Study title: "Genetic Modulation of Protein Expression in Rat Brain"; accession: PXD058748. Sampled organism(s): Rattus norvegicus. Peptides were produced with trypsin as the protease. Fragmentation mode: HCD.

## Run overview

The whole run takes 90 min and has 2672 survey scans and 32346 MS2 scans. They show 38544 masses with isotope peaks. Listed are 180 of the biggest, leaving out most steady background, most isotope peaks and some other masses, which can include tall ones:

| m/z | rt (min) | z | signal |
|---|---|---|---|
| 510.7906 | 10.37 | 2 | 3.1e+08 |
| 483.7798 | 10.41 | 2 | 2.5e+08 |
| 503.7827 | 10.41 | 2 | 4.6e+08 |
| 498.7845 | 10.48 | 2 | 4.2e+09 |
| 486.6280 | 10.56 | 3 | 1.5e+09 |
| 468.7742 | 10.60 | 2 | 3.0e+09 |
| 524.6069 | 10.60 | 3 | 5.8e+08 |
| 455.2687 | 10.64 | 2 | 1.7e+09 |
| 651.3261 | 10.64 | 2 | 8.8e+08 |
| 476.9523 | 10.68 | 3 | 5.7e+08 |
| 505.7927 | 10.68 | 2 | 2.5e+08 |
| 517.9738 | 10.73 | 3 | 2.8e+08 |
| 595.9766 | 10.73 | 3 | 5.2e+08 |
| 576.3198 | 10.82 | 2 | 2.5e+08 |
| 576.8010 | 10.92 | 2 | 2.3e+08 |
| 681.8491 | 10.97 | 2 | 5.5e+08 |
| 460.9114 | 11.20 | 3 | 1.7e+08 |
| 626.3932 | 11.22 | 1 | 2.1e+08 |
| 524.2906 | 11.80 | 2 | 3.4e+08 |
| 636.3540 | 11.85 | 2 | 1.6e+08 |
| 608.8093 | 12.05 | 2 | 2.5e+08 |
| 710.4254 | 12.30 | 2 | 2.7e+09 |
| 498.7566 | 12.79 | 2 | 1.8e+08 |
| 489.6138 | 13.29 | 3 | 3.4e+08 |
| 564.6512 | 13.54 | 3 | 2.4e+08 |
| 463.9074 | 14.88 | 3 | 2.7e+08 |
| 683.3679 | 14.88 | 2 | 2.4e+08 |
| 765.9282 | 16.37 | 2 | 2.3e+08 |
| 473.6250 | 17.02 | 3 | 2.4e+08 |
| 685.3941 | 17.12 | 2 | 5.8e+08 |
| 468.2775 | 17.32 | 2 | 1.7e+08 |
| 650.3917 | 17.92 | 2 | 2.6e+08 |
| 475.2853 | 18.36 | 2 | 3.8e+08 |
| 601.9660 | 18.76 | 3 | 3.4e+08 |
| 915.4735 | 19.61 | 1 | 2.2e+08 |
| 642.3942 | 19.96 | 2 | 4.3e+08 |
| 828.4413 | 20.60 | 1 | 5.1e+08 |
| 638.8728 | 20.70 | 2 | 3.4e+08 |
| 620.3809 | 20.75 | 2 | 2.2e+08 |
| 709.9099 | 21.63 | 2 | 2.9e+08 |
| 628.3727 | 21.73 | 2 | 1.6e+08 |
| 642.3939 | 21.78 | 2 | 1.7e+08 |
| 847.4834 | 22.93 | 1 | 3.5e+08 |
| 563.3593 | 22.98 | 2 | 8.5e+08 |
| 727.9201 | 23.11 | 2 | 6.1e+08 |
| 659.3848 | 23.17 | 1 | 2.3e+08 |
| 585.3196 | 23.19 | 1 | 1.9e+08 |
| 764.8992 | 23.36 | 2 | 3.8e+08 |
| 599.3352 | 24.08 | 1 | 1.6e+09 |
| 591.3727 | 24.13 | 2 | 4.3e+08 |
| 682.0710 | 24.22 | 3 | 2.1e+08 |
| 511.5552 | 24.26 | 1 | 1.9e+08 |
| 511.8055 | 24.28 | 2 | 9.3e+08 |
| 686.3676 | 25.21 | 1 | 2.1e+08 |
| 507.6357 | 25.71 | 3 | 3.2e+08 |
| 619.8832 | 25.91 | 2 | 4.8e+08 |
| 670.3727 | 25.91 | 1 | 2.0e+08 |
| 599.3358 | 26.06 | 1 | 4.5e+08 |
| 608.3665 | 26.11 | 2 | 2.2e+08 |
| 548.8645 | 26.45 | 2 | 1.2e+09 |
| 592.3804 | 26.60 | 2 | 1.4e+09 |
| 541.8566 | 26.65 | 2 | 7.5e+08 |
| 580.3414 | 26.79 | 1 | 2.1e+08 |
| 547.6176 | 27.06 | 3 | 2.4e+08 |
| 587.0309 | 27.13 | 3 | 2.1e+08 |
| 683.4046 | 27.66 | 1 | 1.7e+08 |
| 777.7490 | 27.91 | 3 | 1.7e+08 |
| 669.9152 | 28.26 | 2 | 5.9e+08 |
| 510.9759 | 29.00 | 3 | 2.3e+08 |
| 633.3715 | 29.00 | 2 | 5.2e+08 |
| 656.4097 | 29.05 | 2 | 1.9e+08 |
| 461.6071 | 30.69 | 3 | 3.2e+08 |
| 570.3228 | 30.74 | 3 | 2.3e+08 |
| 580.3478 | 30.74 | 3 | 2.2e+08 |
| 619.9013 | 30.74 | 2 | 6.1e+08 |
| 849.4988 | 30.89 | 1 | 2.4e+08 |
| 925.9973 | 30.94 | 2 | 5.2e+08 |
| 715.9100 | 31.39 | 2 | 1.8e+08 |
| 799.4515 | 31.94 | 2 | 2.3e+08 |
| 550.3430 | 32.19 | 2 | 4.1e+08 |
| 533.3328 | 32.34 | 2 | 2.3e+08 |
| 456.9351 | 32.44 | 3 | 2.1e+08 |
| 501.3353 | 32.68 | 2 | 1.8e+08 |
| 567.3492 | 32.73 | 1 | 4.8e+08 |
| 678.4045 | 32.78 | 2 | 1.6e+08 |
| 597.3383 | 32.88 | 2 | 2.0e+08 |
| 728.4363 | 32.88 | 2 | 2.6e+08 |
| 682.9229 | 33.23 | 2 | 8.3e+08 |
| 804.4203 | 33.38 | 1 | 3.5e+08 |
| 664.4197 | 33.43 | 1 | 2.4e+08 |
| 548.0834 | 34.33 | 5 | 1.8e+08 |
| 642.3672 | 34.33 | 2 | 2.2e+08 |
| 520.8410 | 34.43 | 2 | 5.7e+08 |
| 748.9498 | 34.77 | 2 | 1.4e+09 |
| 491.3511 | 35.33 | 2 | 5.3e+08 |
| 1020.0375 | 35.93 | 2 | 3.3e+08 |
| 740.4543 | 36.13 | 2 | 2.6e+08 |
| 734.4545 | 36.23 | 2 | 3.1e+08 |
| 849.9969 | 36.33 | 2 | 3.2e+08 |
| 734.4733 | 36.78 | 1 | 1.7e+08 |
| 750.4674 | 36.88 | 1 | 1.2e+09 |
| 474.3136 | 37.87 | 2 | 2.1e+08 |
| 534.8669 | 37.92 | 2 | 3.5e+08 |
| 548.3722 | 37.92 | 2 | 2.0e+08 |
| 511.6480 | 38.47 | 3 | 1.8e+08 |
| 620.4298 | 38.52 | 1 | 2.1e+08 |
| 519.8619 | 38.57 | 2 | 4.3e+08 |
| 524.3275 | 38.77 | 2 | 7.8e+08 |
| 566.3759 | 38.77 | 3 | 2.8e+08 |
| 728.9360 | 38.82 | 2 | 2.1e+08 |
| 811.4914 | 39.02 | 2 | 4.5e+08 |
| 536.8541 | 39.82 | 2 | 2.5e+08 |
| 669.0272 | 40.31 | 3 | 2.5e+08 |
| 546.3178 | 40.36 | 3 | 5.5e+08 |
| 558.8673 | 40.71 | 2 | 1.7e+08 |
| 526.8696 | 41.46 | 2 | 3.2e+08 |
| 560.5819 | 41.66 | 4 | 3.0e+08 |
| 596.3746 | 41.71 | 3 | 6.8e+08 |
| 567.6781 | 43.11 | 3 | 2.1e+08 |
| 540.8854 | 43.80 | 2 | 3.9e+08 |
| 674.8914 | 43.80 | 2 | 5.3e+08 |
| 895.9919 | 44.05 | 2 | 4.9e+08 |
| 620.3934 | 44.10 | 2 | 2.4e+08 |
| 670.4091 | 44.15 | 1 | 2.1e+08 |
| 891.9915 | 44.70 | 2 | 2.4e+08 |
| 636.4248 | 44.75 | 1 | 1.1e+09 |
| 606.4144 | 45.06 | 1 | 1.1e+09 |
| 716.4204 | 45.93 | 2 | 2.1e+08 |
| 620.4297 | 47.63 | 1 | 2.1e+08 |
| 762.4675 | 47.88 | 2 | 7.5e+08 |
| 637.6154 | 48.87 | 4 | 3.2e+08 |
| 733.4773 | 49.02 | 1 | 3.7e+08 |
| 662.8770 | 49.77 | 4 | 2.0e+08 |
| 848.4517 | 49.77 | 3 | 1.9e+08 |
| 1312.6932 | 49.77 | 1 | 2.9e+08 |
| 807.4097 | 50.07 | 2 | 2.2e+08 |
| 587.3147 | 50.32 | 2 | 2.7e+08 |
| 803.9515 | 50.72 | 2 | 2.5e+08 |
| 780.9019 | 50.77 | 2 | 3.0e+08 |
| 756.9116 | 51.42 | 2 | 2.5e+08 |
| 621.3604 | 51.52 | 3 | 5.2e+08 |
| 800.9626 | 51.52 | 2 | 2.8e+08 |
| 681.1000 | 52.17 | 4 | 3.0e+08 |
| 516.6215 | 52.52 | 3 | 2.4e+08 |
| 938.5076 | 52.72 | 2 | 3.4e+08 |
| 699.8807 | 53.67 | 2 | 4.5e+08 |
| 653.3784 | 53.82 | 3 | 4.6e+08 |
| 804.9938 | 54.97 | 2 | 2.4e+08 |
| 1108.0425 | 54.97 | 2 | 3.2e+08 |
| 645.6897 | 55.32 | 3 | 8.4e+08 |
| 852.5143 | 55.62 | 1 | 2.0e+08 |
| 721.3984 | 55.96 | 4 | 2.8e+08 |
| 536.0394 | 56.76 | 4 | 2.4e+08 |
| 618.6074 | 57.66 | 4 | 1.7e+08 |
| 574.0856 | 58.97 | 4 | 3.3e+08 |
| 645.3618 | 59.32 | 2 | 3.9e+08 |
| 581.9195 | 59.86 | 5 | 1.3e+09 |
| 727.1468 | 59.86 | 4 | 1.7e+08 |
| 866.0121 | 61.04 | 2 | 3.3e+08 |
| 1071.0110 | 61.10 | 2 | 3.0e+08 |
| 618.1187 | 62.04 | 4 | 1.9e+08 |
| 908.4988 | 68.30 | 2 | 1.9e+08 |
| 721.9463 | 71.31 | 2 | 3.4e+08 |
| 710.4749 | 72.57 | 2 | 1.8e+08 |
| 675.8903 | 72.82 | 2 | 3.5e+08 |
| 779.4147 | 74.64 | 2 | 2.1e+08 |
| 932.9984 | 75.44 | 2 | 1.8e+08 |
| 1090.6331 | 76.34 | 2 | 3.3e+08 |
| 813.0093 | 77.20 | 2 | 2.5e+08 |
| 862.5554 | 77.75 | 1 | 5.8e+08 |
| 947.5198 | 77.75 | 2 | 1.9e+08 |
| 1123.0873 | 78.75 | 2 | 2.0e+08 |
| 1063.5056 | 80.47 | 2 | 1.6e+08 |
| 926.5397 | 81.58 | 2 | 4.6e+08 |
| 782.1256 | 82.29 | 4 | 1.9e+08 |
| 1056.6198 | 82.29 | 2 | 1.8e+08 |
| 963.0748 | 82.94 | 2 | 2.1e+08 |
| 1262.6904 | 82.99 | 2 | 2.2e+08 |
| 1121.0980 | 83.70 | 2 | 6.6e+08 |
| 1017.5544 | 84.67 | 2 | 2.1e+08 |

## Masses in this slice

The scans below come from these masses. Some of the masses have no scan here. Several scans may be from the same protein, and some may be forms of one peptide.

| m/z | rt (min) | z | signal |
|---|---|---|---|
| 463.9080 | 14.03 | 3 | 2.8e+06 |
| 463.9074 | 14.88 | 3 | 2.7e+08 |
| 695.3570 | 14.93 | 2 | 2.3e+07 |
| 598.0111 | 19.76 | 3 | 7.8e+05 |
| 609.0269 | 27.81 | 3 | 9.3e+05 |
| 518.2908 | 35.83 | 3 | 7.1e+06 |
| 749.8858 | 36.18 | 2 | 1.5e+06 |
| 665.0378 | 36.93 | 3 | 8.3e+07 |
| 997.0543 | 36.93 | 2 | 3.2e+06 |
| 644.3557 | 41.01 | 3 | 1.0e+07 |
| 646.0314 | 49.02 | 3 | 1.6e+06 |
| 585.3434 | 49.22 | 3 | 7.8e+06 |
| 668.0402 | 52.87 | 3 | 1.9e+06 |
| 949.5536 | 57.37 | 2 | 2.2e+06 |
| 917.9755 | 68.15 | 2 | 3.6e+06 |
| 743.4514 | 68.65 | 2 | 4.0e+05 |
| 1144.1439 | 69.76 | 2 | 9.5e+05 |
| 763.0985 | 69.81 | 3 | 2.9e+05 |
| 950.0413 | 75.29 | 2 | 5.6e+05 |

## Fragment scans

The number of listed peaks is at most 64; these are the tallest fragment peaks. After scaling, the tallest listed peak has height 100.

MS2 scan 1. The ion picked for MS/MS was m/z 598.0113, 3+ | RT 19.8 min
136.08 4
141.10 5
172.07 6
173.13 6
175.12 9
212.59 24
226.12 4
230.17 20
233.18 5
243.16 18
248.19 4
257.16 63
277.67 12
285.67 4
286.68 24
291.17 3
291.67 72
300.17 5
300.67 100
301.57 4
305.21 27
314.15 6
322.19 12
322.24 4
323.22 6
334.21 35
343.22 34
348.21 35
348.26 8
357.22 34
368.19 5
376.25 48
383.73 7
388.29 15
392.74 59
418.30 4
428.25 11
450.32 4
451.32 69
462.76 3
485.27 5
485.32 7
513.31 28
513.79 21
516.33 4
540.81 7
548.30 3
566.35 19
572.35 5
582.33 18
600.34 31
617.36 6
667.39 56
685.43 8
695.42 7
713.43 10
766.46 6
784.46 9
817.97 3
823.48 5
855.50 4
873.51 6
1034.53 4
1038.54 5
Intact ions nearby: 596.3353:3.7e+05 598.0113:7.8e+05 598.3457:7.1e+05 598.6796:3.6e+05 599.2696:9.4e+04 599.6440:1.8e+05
Explained peaks: 451.32 y1 +K(tmtpro); 566.35 y2 +D; 667.39 y3 +T; 766.46 y4 +V; 823.48 y5 +G; 376.25 b1 +(tmtpro)-A; 513.31 b2 +H; 257.16 b2^2; 600.34 b3 +S; 300.67 b3^2; 713.43 b4 +I; 357.22 b4^2; 784.46 b5 +A; 392.74 b5^2; 855.50 b6 +A; 428.25 b6^2; 485.27 b7^2 +N; 513.79 b8^2 +G; 582.33 b3-H2O; 291.67 b3-H2O^2; 695.42 b4-H2O; 348.21 b4-H2O^2; 348.26 a1; 485.32 a2; 572.35 a3; 685.43 a4; 172.07 int. NG; 314.15 int. AANG; 305.21 whole tag
Candidate sequences:
1. (tmtpro)-AHSIAANGVTDK(tmtpro) (prob. 0.99)
Source protein: Elongation of very long chain fatty acids protein 2 (Elovl2, A0A8I6ADF0)

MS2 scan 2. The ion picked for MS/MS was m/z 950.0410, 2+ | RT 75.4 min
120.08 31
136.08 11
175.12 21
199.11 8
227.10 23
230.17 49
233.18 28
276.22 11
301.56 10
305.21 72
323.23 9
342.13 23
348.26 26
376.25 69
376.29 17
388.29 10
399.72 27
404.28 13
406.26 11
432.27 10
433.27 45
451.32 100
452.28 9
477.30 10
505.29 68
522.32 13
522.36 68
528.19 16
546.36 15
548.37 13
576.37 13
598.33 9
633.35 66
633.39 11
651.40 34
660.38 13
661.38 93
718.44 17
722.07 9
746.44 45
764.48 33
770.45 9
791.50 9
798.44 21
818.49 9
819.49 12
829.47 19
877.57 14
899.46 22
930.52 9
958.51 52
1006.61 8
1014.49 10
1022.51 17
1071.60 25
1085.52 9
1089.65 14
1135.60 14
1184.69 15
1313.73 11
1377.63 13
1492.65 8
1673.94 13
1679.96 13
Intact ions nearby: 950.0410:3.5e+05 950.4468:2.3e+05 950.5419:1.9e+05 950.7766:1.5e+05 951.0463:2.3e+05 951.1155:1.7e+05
Explained peaks: 451.32 y1 +K(tmtpro); 522.36 y2 +A; 651.40 y3 +E; 764.48 y4 +L; 877.57 y5 +I; 1006.61 y6 +E; 376.25 b1 +(tmtpro)-A; 505.29 b2 +E; 633.35 b3 +Q; 746.44 b4 +L; 1022.51 b6 +M(ox)E; 1135.60 b7 +I; 633.39 y3-H2O; 1089.65 y7-CH4SO; 829.47 b5-CH4SO; 958.51 b6-CH4SO; 1071.60 b7-CH4SO; 1184.69 b8-CH4SO; 1313.73 b9-CH4SO; 348.26 a1; 477.30 a2; 718.44 a4; 305.21 whole tag
Candidate sequences:
1. (tmtpro)-AEQLM(ox)EILEAK(tmtpro) (prob. 0.99)
Source protein: Cytochrome P450, family 46, subfamily a, polypeptide 1 (Cyp46a1, A0ABK0LFA2)
Probably co-isolated: (tmtpro)-QIDHFPEDADYEADTAEYFLR (3+), giving 175.12 y1; 546.36 b2; 598.33 y4; 661.38 b3; 798.44 b4; 899.46 y7; 1014.49 y8; 1085.52 y9; 1377.63 y11; 1492.65 y12

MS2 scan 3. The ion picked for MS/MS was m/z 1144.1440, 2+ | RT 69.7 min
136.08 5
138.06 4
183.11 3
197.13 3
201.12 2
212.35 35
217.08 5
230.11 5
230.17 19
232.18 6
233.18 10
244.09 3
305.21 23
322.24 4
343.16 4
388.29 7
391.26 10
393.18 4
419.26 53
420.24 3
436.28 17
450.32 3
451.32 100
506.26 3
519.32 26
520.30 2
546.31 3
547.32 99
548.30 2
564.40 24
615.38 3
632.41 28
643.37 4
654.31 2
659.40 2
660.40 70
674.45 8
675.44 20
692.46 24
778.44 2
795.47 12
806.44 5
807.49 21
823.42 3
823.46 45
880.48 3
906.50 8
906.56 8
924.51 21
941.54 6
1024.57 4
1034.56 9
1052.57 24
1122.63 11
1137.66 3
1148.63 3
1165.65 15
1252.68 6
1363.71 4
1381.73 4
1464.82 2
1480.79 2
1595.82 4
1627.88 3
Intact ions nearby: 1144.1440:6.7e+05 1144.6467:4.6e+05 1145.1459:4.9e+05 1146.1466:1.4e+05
Explained peaks: 451.32 y1 +K(tmtpro); 564.40 y2 +I; 692.46 y3 +Q; 807.49 y4 +D; 906.56 y5 +V; 1122.63 y7 +SE; 1464.82 y10 +TQL; 1627.88 y11 +Y; 419.26 b1 +(tmtpro)-N; 547.32 b2 +Q; 660.40 b3 +I; 823.46 b4 +Y; 924.51 b5 +T; 1052.57 b6 +Q; 1165.65 b7 +L; 1252.68 b8 +S; 1381.73 b9 +E; 1480.79 b10 +V; 1595.82 b11 +D; 674.45 y3-H2O; 675.44 y3-NH3; 643.37 b3-NH3; 806.44 b4-NH3; 906.50 b5-H2O; 1034.56 b6-H2O; 1148.63 b7-NH3; 1363.71 b9-H2O; 391.26 a1; 519.32 a2; 632.41 a3; 795.47 a4; 1024.57 a6; 1137.66 a7; 183.11 int. LS-H2O; 201.12 int. LS; 217.08 int. SE; 230.11 int. TQ; 244.09 int. DQ; 343.16 int. VDQ; 393.18 int. YTQ; 506.26 int. QIYT; 136.08 imm(Y); 305.21 whole tag
Candidate sequences:
1. (tmtpro)-NQIYTQLSEVDQIK(tmtpro) (prob. 0.99)
Source protein: Melanoma inhibitory activity protein 2 (Mia2, A0A8I5ZSK4)

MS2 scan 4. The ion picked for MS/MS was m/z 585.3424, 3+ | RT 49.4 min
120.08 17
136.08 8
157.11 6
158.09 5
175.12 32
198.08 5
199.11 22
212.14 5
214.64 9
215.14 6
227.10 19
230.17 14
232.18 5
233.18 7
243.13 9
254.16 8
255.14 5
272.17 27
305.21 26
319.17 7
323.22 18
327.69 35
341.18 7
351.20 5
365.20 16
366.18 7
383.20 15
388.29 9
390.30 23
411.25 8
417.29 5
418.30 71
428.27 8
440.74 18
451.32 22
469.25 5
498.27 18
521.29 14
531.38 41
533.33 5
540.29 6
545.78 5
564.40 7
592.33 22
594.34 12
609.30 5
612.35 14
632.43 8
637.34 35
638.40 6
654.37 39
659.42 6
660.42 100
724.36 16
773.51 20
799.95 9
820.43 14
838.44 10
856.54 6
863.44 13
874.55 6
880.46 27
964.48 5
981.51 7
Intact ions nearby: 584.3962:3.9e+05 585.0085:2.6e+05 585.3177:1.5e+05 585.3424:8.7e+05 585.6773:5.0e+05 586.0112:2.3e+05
Explained peaks: 175.12 y1 +R; 272.17 y2 +P; 428.27 y3 +R; 214.64 y3^2; 654.37 y5 +PE; 327.69 y5^2; 880.46 y7 +PE; 440.74 y7^2; 981.51 y8 +T; 418.30 b1 +(tmtpro)-I; 531.38 b2 +L; 660.42 b3 +E; 773.51 b4 +L; 874.55 b5 +T; 157.11 y1-H2O; 158.09 y1-NH3; 254.16 y2-H2O; 255.14 y2-NH3; 411.25 y3-NH3; 540.29 y4-NH3; 637.34 y5-NH3; 319.17 y5-NH3^2; 383.20 y6-H2O^2; 863.44 y7-NH3; 964.48 y8-NH3; 856.54 b5-H2O; 390.30 a1; 632.43 a3; 199.11 int. TP; 215.14 int. LT; 227.10 int. PE; 243.13 int. LE; 609.30 int. PEPER; 305.21 whole tag
Candidate sequences:
1. (tmtpro)-ILELTPEPERPR (prob. 0.99)
Source protein: Cyclin-dependent kinase 13 (Cdk13, A0A8I6AEX0)

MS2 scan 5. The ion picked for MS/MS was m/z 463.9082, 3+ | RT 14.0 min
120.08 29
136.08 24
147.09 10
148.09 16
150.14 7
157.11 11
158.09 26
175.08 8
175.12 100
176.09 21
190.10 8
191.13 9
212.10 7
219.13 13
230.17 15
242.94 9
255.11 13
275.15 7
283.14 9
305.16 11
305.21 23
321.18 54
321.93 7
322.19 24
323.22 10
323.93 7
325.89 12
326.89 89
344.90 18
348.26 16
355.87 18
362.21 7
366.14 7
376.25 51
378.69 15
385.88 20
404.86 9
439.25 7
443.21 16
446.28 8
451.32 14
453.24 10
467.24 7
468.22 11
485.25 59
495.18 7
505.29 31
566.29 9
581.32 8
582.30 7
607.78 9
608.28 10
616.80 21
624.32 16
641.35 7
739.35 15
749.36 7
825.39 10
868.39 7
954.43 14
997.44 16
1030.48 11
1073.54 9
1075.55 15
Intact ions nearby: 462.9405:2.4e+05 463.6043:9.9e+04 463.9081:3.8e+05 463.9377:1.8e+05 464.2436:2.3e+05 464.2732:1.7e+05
Explained peaks: 175.12 y1 +R; 322.19 y2 +F; 485.25 y3 +Y; 641.35 y4 +R; 321.18 y4^2; 378.69 y5^2 +D; 443.21 y6^2 +E; 376.25 b1 +(tmtpro)-A; 505.29 b2 +E; 749.36 b4 +ED; 453.24 b5^2 +R; 157.11 y1-H2O; 158.09 y1-NH3; 305.16 y2-NH3; 467.24 y3-H2O; 468.22 y3-NH3; 624.32 y4-NH3; 739.35 y5-NH3; 868.39 y6-NH3; 997.44 y7-NH3; 348.26 a1; 120.08 imm(F); 136.08 imm(Y); 305.21 whole tag
Candidate sequences:
1. (tmtpro)-AEEDRYFR (prob. 0.99)
Source protein: ATPase inhibitor, mitochondrial (Atp5if1, Q03344)

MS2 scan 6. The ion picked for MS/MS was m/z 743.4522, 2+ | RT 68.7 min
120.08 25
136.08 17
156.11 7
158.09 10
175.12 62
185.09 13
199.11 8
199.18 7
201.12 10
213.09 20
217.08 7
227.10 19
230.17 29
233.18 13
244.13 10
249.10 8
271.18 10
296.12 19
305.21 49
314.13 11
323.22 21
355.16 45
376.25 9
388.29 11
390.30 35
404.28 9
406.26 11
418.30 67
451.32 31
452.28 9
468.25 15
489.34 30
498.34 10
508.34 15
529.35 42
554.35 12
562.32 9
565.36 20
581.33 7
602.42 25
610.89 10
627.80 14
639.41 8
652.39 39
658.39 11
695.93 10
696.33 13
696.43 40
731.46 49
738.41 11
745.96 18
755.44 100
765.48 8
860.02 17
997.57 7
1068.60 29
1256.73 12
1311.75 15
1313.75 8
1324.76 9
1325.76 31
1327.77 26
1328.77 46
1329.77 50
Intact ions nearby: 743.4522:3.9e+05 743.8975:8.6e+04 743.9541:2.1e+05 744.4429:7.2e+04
Explained peaks: 175.12 y1 +R; 529.35 y4 +QIL; 658.39 y5 +E; 755.44 y6 +P; 997.57 y8 +LE; 1068.60 y9 +A; 418.30 b1 +(tmtpro)-I; 489.34 b2 +A; 602.42 b3 +L; 731.46 b4 +E; 158.09 y1-NH3; 271.18 y2-NH3; 738.41 y6-NH3; 390.30 a1; 355.16 int. PEQ; 468.25 int. PEQI; 581.33 int. PEQIL; 305.21 whole tag
Candidate sequences:
1. (tmtpro)-IALEPEQILR (prob. 0.99)
Source protein: Programmed cell death protein 2 (Pdcd2, P47816)

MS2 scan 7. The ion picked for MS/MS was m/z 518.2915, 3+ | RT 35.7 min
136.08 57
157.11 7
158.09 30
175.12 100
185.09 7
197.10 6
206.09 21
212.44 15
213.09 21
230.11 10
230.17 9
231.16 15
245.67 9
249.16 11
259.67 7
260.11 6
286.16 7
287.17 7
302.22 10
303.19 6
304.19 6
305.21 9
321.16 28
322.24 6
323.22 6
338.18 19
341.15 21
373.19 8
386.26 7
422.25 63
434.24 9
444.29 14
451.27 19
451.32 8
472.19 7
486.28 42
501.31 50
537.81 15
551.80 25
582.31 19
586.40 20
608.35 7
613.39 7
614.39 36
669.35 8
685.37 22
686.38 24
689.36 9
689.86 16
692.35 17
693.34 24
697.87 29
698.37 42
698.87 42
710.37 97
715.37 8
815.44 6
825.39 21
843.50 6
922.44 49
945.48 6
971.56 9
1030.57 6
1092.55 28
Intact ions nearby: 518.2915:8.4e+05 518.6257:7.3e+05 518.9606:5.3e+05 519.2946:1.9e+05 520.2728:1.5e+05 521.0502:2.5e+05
Explained peaks: 175.12 y1 +R; 338.18 y2 +Y; 451.27 y3 +L; 582.31 y4 +M; 710.37 y5 +Q; 825.39 y6 +D; 922.44 y7 +P; 1092.55 y9 +GL; 231.16 b1^2 +(tmtpro)-R; 259.67 b2^2 +G; 843.50 b5 +LPD; 422.25 b5^2; 971.56 b6 +Q; 486.28 b6^2; 551.80 b7^2 +M; 608.35 b8^2 +L; 157.11 y1-H2O; 158.09 y1-NH3; 321.16 y2-NH3; 434.24 y3-NH3; 693.34 y5-NH3; 501.31 b2-NH3; 614.39 b3-NH3; 185.09 int. PD-CO; 213.09 int. PD; 260.11 int. QM; 341.15 int. PDQ; 373.19 int. QML; 472.19 int. PDQM; 136.08 imm(Y); 305.21 whole tag
Candidate sequences:
1. (tmtpro)-RGLPDQMLYR (prob. 0.99)
Source protein: Cytochrome c oxidase subunit 7A2-like, mitochondrial (Cox7a2l, A0A8I6GHX2)

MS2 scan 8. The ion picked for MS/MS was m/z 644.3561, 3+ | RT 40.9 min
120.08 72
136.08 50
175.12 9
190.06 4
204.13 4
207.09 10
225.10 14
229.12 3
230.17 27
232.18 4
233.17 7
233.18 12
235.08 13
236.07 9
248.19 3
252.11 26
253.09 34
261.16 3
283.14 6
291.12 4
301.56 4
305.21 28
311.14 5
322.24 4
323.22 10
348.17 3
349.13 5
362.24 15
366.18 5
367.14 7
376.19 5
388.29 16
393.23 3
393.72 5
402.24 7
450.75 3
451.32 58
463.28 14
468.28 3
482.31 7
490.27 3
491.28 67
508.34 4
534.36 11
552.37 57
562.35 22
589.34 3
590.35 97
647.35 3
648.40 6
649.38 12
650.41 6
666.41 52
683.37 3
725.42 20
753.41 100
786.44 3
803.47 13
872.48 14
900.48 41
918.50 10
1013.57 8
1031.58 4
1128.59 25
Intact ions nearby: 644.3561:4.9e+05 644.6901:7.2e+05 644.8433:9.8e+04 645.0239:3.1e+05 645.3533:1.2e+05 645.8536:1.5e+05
Explained peaks: 451.32 y1 +K(tmtpro); 552.37 y2 +T; 666.41 y3 +N; 803.47 y4 +H; 402.24 y4^2; 918.50 y5 +D; 1031.58 y6 +I; 362.24 b1 +(tmtpro)-G; 491.28 b2 +E; 590.35 b3 +V; 753.41 b4 +Y; 900.48 b5 +F; 1013.57 b6 +I; 1128.59 b7 +D; 534.36 y2-H2O; 648.40 y3-H2O; 649.38 y3-NH3; 786.44 y4-NH3; 393.23 y4-H2O^2; 393.72 y4-NH3^2; 450.75 y5-H2O^2; 463.28 a2; 562.35 a3; 725.42 a4; 872.48 a5; 225.10 int. DH-CO; 229.12 int. EV; 233.17 int. FI-CO; 252.11 int. HN; 253.09 int. DH; 261.16 int. FI; 283.14 int. YF-CO; 311.14 int. YF; 366.18 int. IDH; 367.14 int. DHN; 376.19 int. FID; 120.08 imm(F); 136.08 imm(Y); 305.21 whole tag
Candidate sequences:
1. (tmtpro)-GEVYFIDHNTK(tmtpro) (prob. 0.99)
Source protein: Membrane associated guanylate kinase, WW and PDZ domain containing 2 (Magi2, A0A8I6AQ06)

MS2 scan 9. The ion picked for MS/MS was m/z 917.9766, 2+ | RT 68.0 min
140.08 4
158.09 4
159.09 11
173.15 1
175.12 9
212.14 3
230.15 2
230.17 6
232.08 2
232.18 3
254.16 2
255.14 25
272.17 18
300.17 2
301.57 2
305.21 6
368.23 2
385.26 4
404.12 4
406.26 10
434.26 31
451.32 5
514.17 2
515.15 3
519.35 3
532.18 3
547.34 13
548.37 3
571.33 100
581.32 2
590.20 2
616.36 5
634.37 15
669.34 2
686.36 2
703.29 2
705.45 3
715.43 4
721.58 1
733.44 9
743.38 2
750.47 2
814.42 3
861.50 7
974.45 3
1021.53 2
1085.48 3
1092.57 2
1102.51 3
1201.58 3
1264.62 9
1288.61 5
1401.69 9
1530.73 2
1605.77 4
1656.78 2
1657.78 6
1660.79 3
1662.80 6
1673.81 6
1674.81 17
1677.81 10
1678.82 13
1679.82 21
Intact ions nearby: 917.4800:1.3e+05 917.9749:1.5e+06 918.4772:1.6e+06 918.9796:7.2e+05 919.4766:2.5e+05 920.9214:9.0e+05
Explained peaks: 175.12 y1 +R; 272.17 y2 +P; 385.26 y3 +L; 571.33 y4 +W; 686.36 y5 +D; 743.38 y6 +G; 814.42 y7 +A; 974.45 y8 +C(cam); 1102.51 y9 +Q; 1201.58 y10 +V; 1288.61 y11 +S; 1401.69 y12 +L; 434.26 b1 +(tmtpro)-E; 547.34 b2 +L; 634.37 b3 +S; 733.44 b4 +V; 861.50 b5 +Q; 1021.53 b6 +C(cam); 1092.57 b7 +A; 1264.62 b9 +GD; 158.09 y1-NH3; 254.16 y2-H2O; 255.14 y2-NH3; 368.23 y3-NH3; 669.34 y5-NH3; 1085.48 y9-NH3; 616.36 b3-H2O; 715.43 b4-H2O; 406.26 a1; 519.35 a2; 705.45 a4; 232.08 int. C(cam)A; 300.17 int. WL; 404.12 int. C(cam)AGD; 159.09 imm(W); 305.21 whole tag
Candidate sequences:
1. (tmtpro)-ELSVQC(cam)AGDWLPR (prob. 0.99)
Source protein: Alpha-1,3/1,6-mannosyltransferase ALG2 (Alg2, A6KJG8)

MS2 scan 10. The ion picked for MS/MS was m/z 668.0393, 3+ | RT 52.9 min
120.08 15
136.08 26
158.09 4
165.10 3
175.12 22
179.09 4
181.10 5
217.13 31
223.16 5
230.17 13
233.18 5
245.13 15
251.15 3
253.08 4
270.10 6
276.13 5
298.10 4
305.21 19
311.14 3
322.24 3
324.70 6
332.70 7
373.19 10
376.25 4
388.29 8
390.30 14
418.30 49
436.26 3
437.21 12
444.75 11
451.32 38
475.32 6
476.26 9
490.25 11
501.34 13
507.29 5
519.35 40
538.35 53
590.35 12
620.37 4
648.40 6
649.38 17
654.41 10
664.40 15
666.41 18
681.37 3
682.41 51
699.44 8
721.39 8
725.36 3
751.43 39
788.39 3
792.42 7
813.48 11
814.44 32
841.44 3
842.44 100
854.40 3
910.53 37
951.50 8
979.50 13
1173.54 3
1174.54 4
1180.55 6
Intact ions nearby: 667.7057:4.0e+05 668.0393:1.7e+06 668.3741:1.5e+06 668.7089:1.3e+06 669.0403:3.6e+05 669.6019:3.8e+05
Explained peaks: 451.32 y1 +K(tmtpro); 538.35 y2 +S; 666.41 y3 +Q; 813.48 y4 +F; 910.53 y5 +P; 418.30 b1 +(tmtpro)-I; 519.35 b2 +T; 682.41 b3 +Y; 842.44 b4 +C(cam); 979.50 b5 +H; 490.25 b5^2; 648.40 y3-H2O; 649.38 y3-NH3; 324.70 y3-H2O^2; 501.34 b2-H2O; 664.40 b3-H2O; 390.30 a1; 654.41 a3; 814.44 a4; 951.50 a5; 217.13 int. PF-CO; 223.16 int. HL-CO; 245.13 int. PF; 251.15 int. HL; 270.10 int. C(cam)H-CO; 276.13 int. FQ; 298.10 int. C(cam)H; 373.19 int. PFQ; 120.08 imm(F); 136.08 imm(Y); 305.21 whole tag
Candidate sequences:
1. (tmtpro)-ITYC(cam)HLPFQSK(tmtpro) (prob. 0.99)
Source protein: Syntaxin binding protein 5L (Stxbp5l, D3ZU84)

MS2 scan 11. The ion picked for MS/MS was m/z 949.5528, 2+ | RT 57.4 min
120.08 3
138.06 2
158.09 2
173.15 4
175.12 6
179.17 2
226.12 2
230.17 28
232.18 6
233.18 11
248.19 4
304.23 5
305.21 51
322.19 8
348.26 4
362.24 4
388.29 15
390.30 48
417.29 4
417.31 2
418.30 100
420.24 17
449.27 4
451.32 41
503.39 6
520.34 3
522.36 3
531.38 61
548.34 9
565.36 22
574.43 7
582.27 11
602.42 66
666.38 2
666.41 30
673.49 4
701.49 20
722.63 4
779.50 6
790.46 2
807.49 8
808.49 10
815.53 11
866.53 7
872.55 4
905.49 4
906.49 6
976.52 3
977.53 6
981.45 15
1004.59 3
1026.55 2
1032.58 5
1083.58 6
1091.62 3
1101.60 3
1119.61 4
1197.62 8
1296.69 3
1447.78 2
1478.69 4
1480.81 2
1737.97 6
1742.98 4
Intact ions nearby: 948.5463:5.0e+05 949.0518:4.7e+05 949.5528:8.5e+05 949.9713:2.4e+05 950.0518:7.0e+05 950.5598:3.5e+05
Explained peaks: 451.32 y1 +K(tmtpro); 565.36 y2 +N; 666.41 y3 +T; 779.50 y4 +I; 866.53 y5 +S; 1026.55 y6 +C(cam); 1083.58 y7 +G; 1197.62 y8 +N; 1296.69 y9 +V; 1480.81 y11 +LA; 418.30 b1 +(tmtpro)-I; 531.38 b2 +L; 602.42 b3 +A; 701.49 b4 +V; 815.53 b5 +N; 872.55 b6 +G; 1032.58 b7 +C(cam); 1119.61 b8 +S; 1447.78 b11 +ITN; 548.34 y2-NH3; 1101.60 b8-H2O; 390.30 a1; 503.39 a2; 574.43 a3; 673.49 a4; 1004.59 a7; 1091.62 a8; 305.21 whole tag
Candidate sequences:
1. (tmtpro)-ILAVNGC(cam)SITNK(tmtpro) (prob. 0.99)
Source protein: a variant or close relative of Membrane associated guanylate kinase, WW and PDZ domain containing 2 (Magi2, A0A8I6AQ06)

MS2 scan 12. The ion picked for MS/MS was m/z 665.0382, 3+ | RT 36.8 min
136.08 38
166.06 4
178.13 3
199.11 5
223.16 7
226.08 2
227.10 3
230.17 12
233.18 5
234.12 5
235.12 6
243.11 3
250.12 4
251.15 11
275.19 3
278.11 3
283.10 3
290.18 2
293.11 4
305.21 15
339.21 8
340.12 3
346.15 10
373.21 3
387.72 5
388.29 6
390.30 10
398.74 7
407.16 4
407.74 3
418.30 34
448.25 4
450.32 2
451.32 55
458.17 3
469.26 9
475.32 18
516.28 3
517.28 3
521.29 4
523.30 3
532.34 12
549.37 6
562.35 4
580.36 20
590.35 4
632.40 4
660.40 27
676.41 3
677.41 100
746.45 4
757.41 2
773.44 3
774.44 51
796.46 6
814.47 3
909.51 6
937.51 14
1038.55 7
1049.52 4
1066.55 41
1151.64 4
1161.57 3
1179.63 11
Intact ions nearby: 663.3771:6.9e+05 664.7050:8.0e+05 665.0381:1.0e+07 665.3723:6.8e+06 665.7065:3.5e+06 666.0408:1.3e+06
Explained peaks: 451.32 y1 +K(tmtpro); 580.36 y2 +E; 677.41 y3 +P; 339.21 y3^2; 814.47 y4 +H; 407.74 y4^2; 418.30 b1 +(tmtpro)-L; 475.32 b2 +G; 532.34 b3 +G; 660.40 b4 +Q; 774.44 b5 +N; 937.51 b6 +Y; 1066.55 b7 +E; 1179.63 b8 +L; 562.35 y2-H2O; 796.46 y4-H2O; 398.74 y4-H2O^2; 757.41 b5-NH3; 1049.52 b7-NH3; 390.30 a1; 632.40 a4; 746.45 a5; 909.51 a6; 1038.55 a7; 1151.64 a8; 199.11 int. PE-CO; 223.16 int. LH-CO; 227.10 int. PE; 235.12 int. HP; 243.11 int. QN; 250.12 int. NY-CO; 251.15 int. LH; 278.11 int. NY; 293.11 int. YE; 407.16 int. NYE; 136.08 imm(Y); 305.21 whole tag
Candidate sequences:
1. (tmtpro)-LGGQNYELHPEK(tmtpro) (prob. 0.99)
Source protein: Cathepsin D (Ctsd, P24268)

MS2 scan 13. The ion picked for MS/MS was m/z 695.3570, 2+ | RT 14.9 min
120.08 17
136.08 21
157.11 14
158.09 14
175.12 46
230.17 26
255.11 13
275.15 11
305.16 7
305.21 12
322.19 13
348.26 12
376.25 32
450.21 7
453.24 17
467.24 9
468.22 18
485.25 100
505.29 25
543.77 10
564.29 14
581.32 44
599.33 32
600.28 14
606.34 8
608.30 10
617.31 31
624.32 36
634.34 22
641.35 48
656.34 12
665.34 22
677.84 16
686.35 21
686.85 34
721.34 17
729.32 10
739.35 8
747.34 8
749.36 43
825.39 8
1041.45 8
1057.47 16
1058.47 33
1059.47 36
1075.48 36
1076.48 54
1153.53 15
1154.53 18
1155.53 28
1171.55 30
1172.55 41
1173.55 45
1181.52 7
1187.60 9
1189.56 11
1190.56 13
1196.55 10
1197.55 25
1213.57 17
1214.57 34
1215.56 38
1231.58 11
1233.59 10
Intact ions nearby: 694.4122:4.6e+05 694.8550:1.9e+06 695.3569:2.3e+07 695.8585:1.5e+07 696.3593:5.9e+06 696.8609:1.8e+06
The same neutral mass as scan 5, in a different charge state. The peaks in common include that scan's b1, b2, b4, b5^2, y1, y2, y3 and y4.
Explained peaks: 175.12 y1 +R; 322.19 y2 +F; 485.25 y3 +Y; 641.35 y4 +R; 376.25 b1 +(tmtpro)-A; 505.29 b2 +E; 634.34 b3 +E; 749.36 b4 +D; 453.24 b5^2 +R; 608.30 b7^2 +YF; 157.11 y1-H2O; 158.09 y1-NH3; 305.16 y2-NH3; 467.24 y3-H2O; 468.22 y3-NH3; 624.32 y4-NH3; 739.35 y5-NH3; 348.26 a1; 606.34 a3; 686.35 p-H2O^2; 686.85 p-NH3^2; 120.08 imm(F); 136.08 imm(Y); 305.21 whole tag
Candidate sequences:
1. (tmtpro)-AEEDRYFR (prob. 0.99)
Source protein: ATPase inhibitor, mitochondrial (Atp5if1, Q03344)

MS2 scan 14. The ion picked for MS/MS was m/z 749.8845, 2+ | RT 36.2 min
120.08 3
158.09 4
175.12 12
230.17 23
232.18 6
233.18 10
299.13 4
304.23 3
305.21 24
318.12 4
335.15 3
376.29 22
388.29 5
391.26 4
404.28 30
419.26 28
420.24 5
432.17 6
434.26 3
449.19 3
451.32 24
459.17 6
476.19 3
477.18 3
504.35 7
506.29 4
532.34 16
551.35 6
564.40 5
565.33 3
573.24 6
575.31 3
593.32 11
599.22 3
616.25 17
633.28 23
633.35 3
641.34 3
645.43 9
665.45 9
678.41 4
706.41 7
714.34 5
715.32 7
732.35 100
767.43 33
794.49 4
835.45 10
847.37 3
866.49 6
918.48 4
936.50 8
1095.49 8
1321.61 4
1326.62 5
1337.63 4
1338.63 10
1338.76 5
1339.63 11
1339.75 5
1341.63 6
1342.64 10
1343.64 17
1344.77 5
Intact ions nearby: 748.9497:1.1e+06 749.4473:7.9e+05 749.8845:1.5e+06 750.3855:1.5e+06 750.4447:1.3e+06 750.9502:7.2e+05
Explained peaks: 175.12 y1 +R; 335.15 y2 +C(cam); 449.19 y3 +N; 633.28 y5 +PS; 732.35 y6 +V; 847.37 y7 +D; 1095.49 y9 +FT; 404.28 b1 +(tmtpro)-V; 551.35 b2 +F; 767.43 b4 +TD; 866.49 b5 +V; 158.09 y1-NH3; 318.12 y2-NH3; 432.17 y3-NH3; 616.25 y5-NH3; 714.34 y6-H2O; 715.32 y6-NH3; 376.29 a1; 299.13 int. PSN; 459.17 int. PSNC(cam); 120.08 imm(F); 305.21 whole tag
Candidate sequences:
1. (tmtpro)-VFTDVPSNC(cam)R (prob. 0.99)
Source protein: Calpain-5 (Capn5, Q8R4C0)

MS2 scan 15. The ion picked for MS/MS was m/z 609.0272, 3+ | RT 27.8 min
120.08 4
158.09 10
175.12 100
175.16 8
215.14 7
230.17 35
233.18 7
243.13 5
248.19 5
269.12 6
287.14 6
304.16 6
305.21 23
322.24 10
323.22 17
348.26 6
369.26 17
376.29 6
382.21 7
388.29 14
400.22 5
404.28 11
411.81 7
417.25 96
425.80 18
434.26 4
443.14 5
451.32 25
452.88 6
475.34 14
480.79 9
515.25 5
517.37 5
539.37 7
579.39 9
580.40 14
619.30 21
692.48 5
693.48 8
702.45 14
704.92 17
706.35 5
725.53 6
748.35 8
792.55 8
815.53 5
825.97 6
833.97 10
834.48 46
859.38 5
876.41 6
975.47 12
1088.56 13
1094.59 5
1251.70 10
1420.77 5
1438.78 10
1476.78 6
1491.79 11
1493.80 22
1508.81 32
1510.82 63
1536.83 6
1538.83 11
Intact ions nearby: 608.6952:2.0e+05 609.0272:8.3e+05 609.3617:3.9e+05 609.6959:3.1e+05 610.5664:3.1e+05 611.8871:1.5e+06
Explained peaks: 175.12 y1 +R; 304.16 y2 +E; 417.25 y3 +L; 619.30 y5 +SD; 748.35 y6 +E; 876.41 y7 +Q; 975.47 y8 +V; 1088.56 y9 +I; 369.26 b1^2 +(tmtpro)-K(tmtpro); 425.80 b2^2 +I; 475.34 b3^2 +V; 539.37 b4^2 +Q; 704.92 b7^2 +ESD; 158.09 y1-NH3; 287.14 y2-NH3; 400.22 y3-NH3; 515.25 y4-NH3; 859.38 y7-NH3; 215.14 int. LE-CO; 243.13 int. LE; 305.21 whole tag
Candidate sequences:
1. (tmtpro)-K(tmtpro)IVQESDLER (prob. 0.99)
Source protein: Alpha-1,3/1,6-mannosyltransferase ALG2 (Alg2, A6KJG8)

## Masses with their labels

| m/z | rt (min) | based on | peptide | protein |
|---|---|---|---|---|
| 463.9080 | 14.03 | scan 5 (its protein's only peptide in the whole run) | (tmtpro)-AEEDRYFR | Atp5if1 (rests on one peptide) |
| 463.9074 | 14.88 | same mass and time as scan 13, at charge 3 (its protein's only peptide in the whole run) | (tmtpro)-AEEDRYFR | Atp5if1 (rests on one peptide) |
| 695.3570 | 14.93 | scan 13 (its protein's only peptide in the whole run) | (tmtpro)-AEEDRYFR | Atp5if1 (rests on one peptide) |
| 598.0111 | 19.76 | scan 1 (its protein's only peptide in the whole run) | (tmtpro)-AHSIAANGVTDK(tmtpro) | Elovl2 (rests on one peptide) |
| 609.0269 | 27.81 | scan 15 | (tmtpro)-K(tmtpro)IVQESDLER | Alg2 |
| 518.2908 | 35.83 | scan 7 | (tmtpro)-RGLPDQMLYR | Cox7a2l |
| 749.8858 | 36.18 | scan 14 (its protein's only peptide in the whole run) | (tmtpro)-VFTDVPSNC(cam)R | Capn5 (rests on one peptide) |
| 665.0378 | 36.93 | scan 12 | (tmtpro)-LGGQNYELHPEK(tmtpro) | Ctsd |
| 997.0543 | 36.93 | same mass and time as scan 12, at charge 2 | (tmtpro)-LGGQNYELHPEK(tmtpro) | Ctsd |
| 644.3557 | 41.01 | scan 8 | (tmtpro)-GEVYFIDHNTK(tmtpro) | Magi2 |
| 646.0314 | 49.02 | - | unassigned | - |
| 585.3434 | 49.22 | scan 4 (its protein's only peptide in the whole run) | (tmtpro)-ILELTPEPERPR | Cdk13 (rests on one peptide) |
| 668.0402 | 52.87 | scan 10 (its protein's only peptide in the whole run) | (tmtpro)-ITYC(cam)HLPFQSK(tmtpro) | Stxbp5l (rests on one peptide) |
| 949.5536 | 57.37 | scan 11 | (tmtpro)-ILAVNGC(cam)SITNK(tmtpro) | a variant or close relative of Magi2 |
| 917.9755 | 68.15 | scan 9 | (tmtpro)-ELSVQC(cam)AGDWLPR | Alg2 |
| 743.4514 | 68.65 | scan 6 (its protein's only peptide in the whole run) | (tmtpro)-IALEPEQILR | Pdcd2 (rests on one peptide) |
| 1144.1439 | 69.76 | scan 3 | (tmtpro)-NQIYTQLSEVDQIK(tmtpro) | Mia2 |
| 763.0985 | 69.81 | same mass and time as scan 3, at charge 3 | (tmtpro)-NQIYTQLSEVDQIK(tmtpro) | Mia2 |
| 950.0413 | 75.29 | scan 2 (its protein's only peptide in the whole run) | (tmtpro)-AEQLM(ox)EILEAK(tmtpro) | Cyp46a1 (rests on one peptide) |

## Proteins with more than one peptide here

- Scans 8 and 11: 2 peptides of Membrane associated guanylate kinase, WW and PDZ domain containing 2 (Magi2, A0A8I6AQ06) or of its close relatives.
- Scans 9 and 15: 2 peptides of Alpha-1,3/1,6-mannosyltransferase ALG2 (Alg2, A6KJG8). These scans cover residues 65-77 and 286-295 of its 415 residues.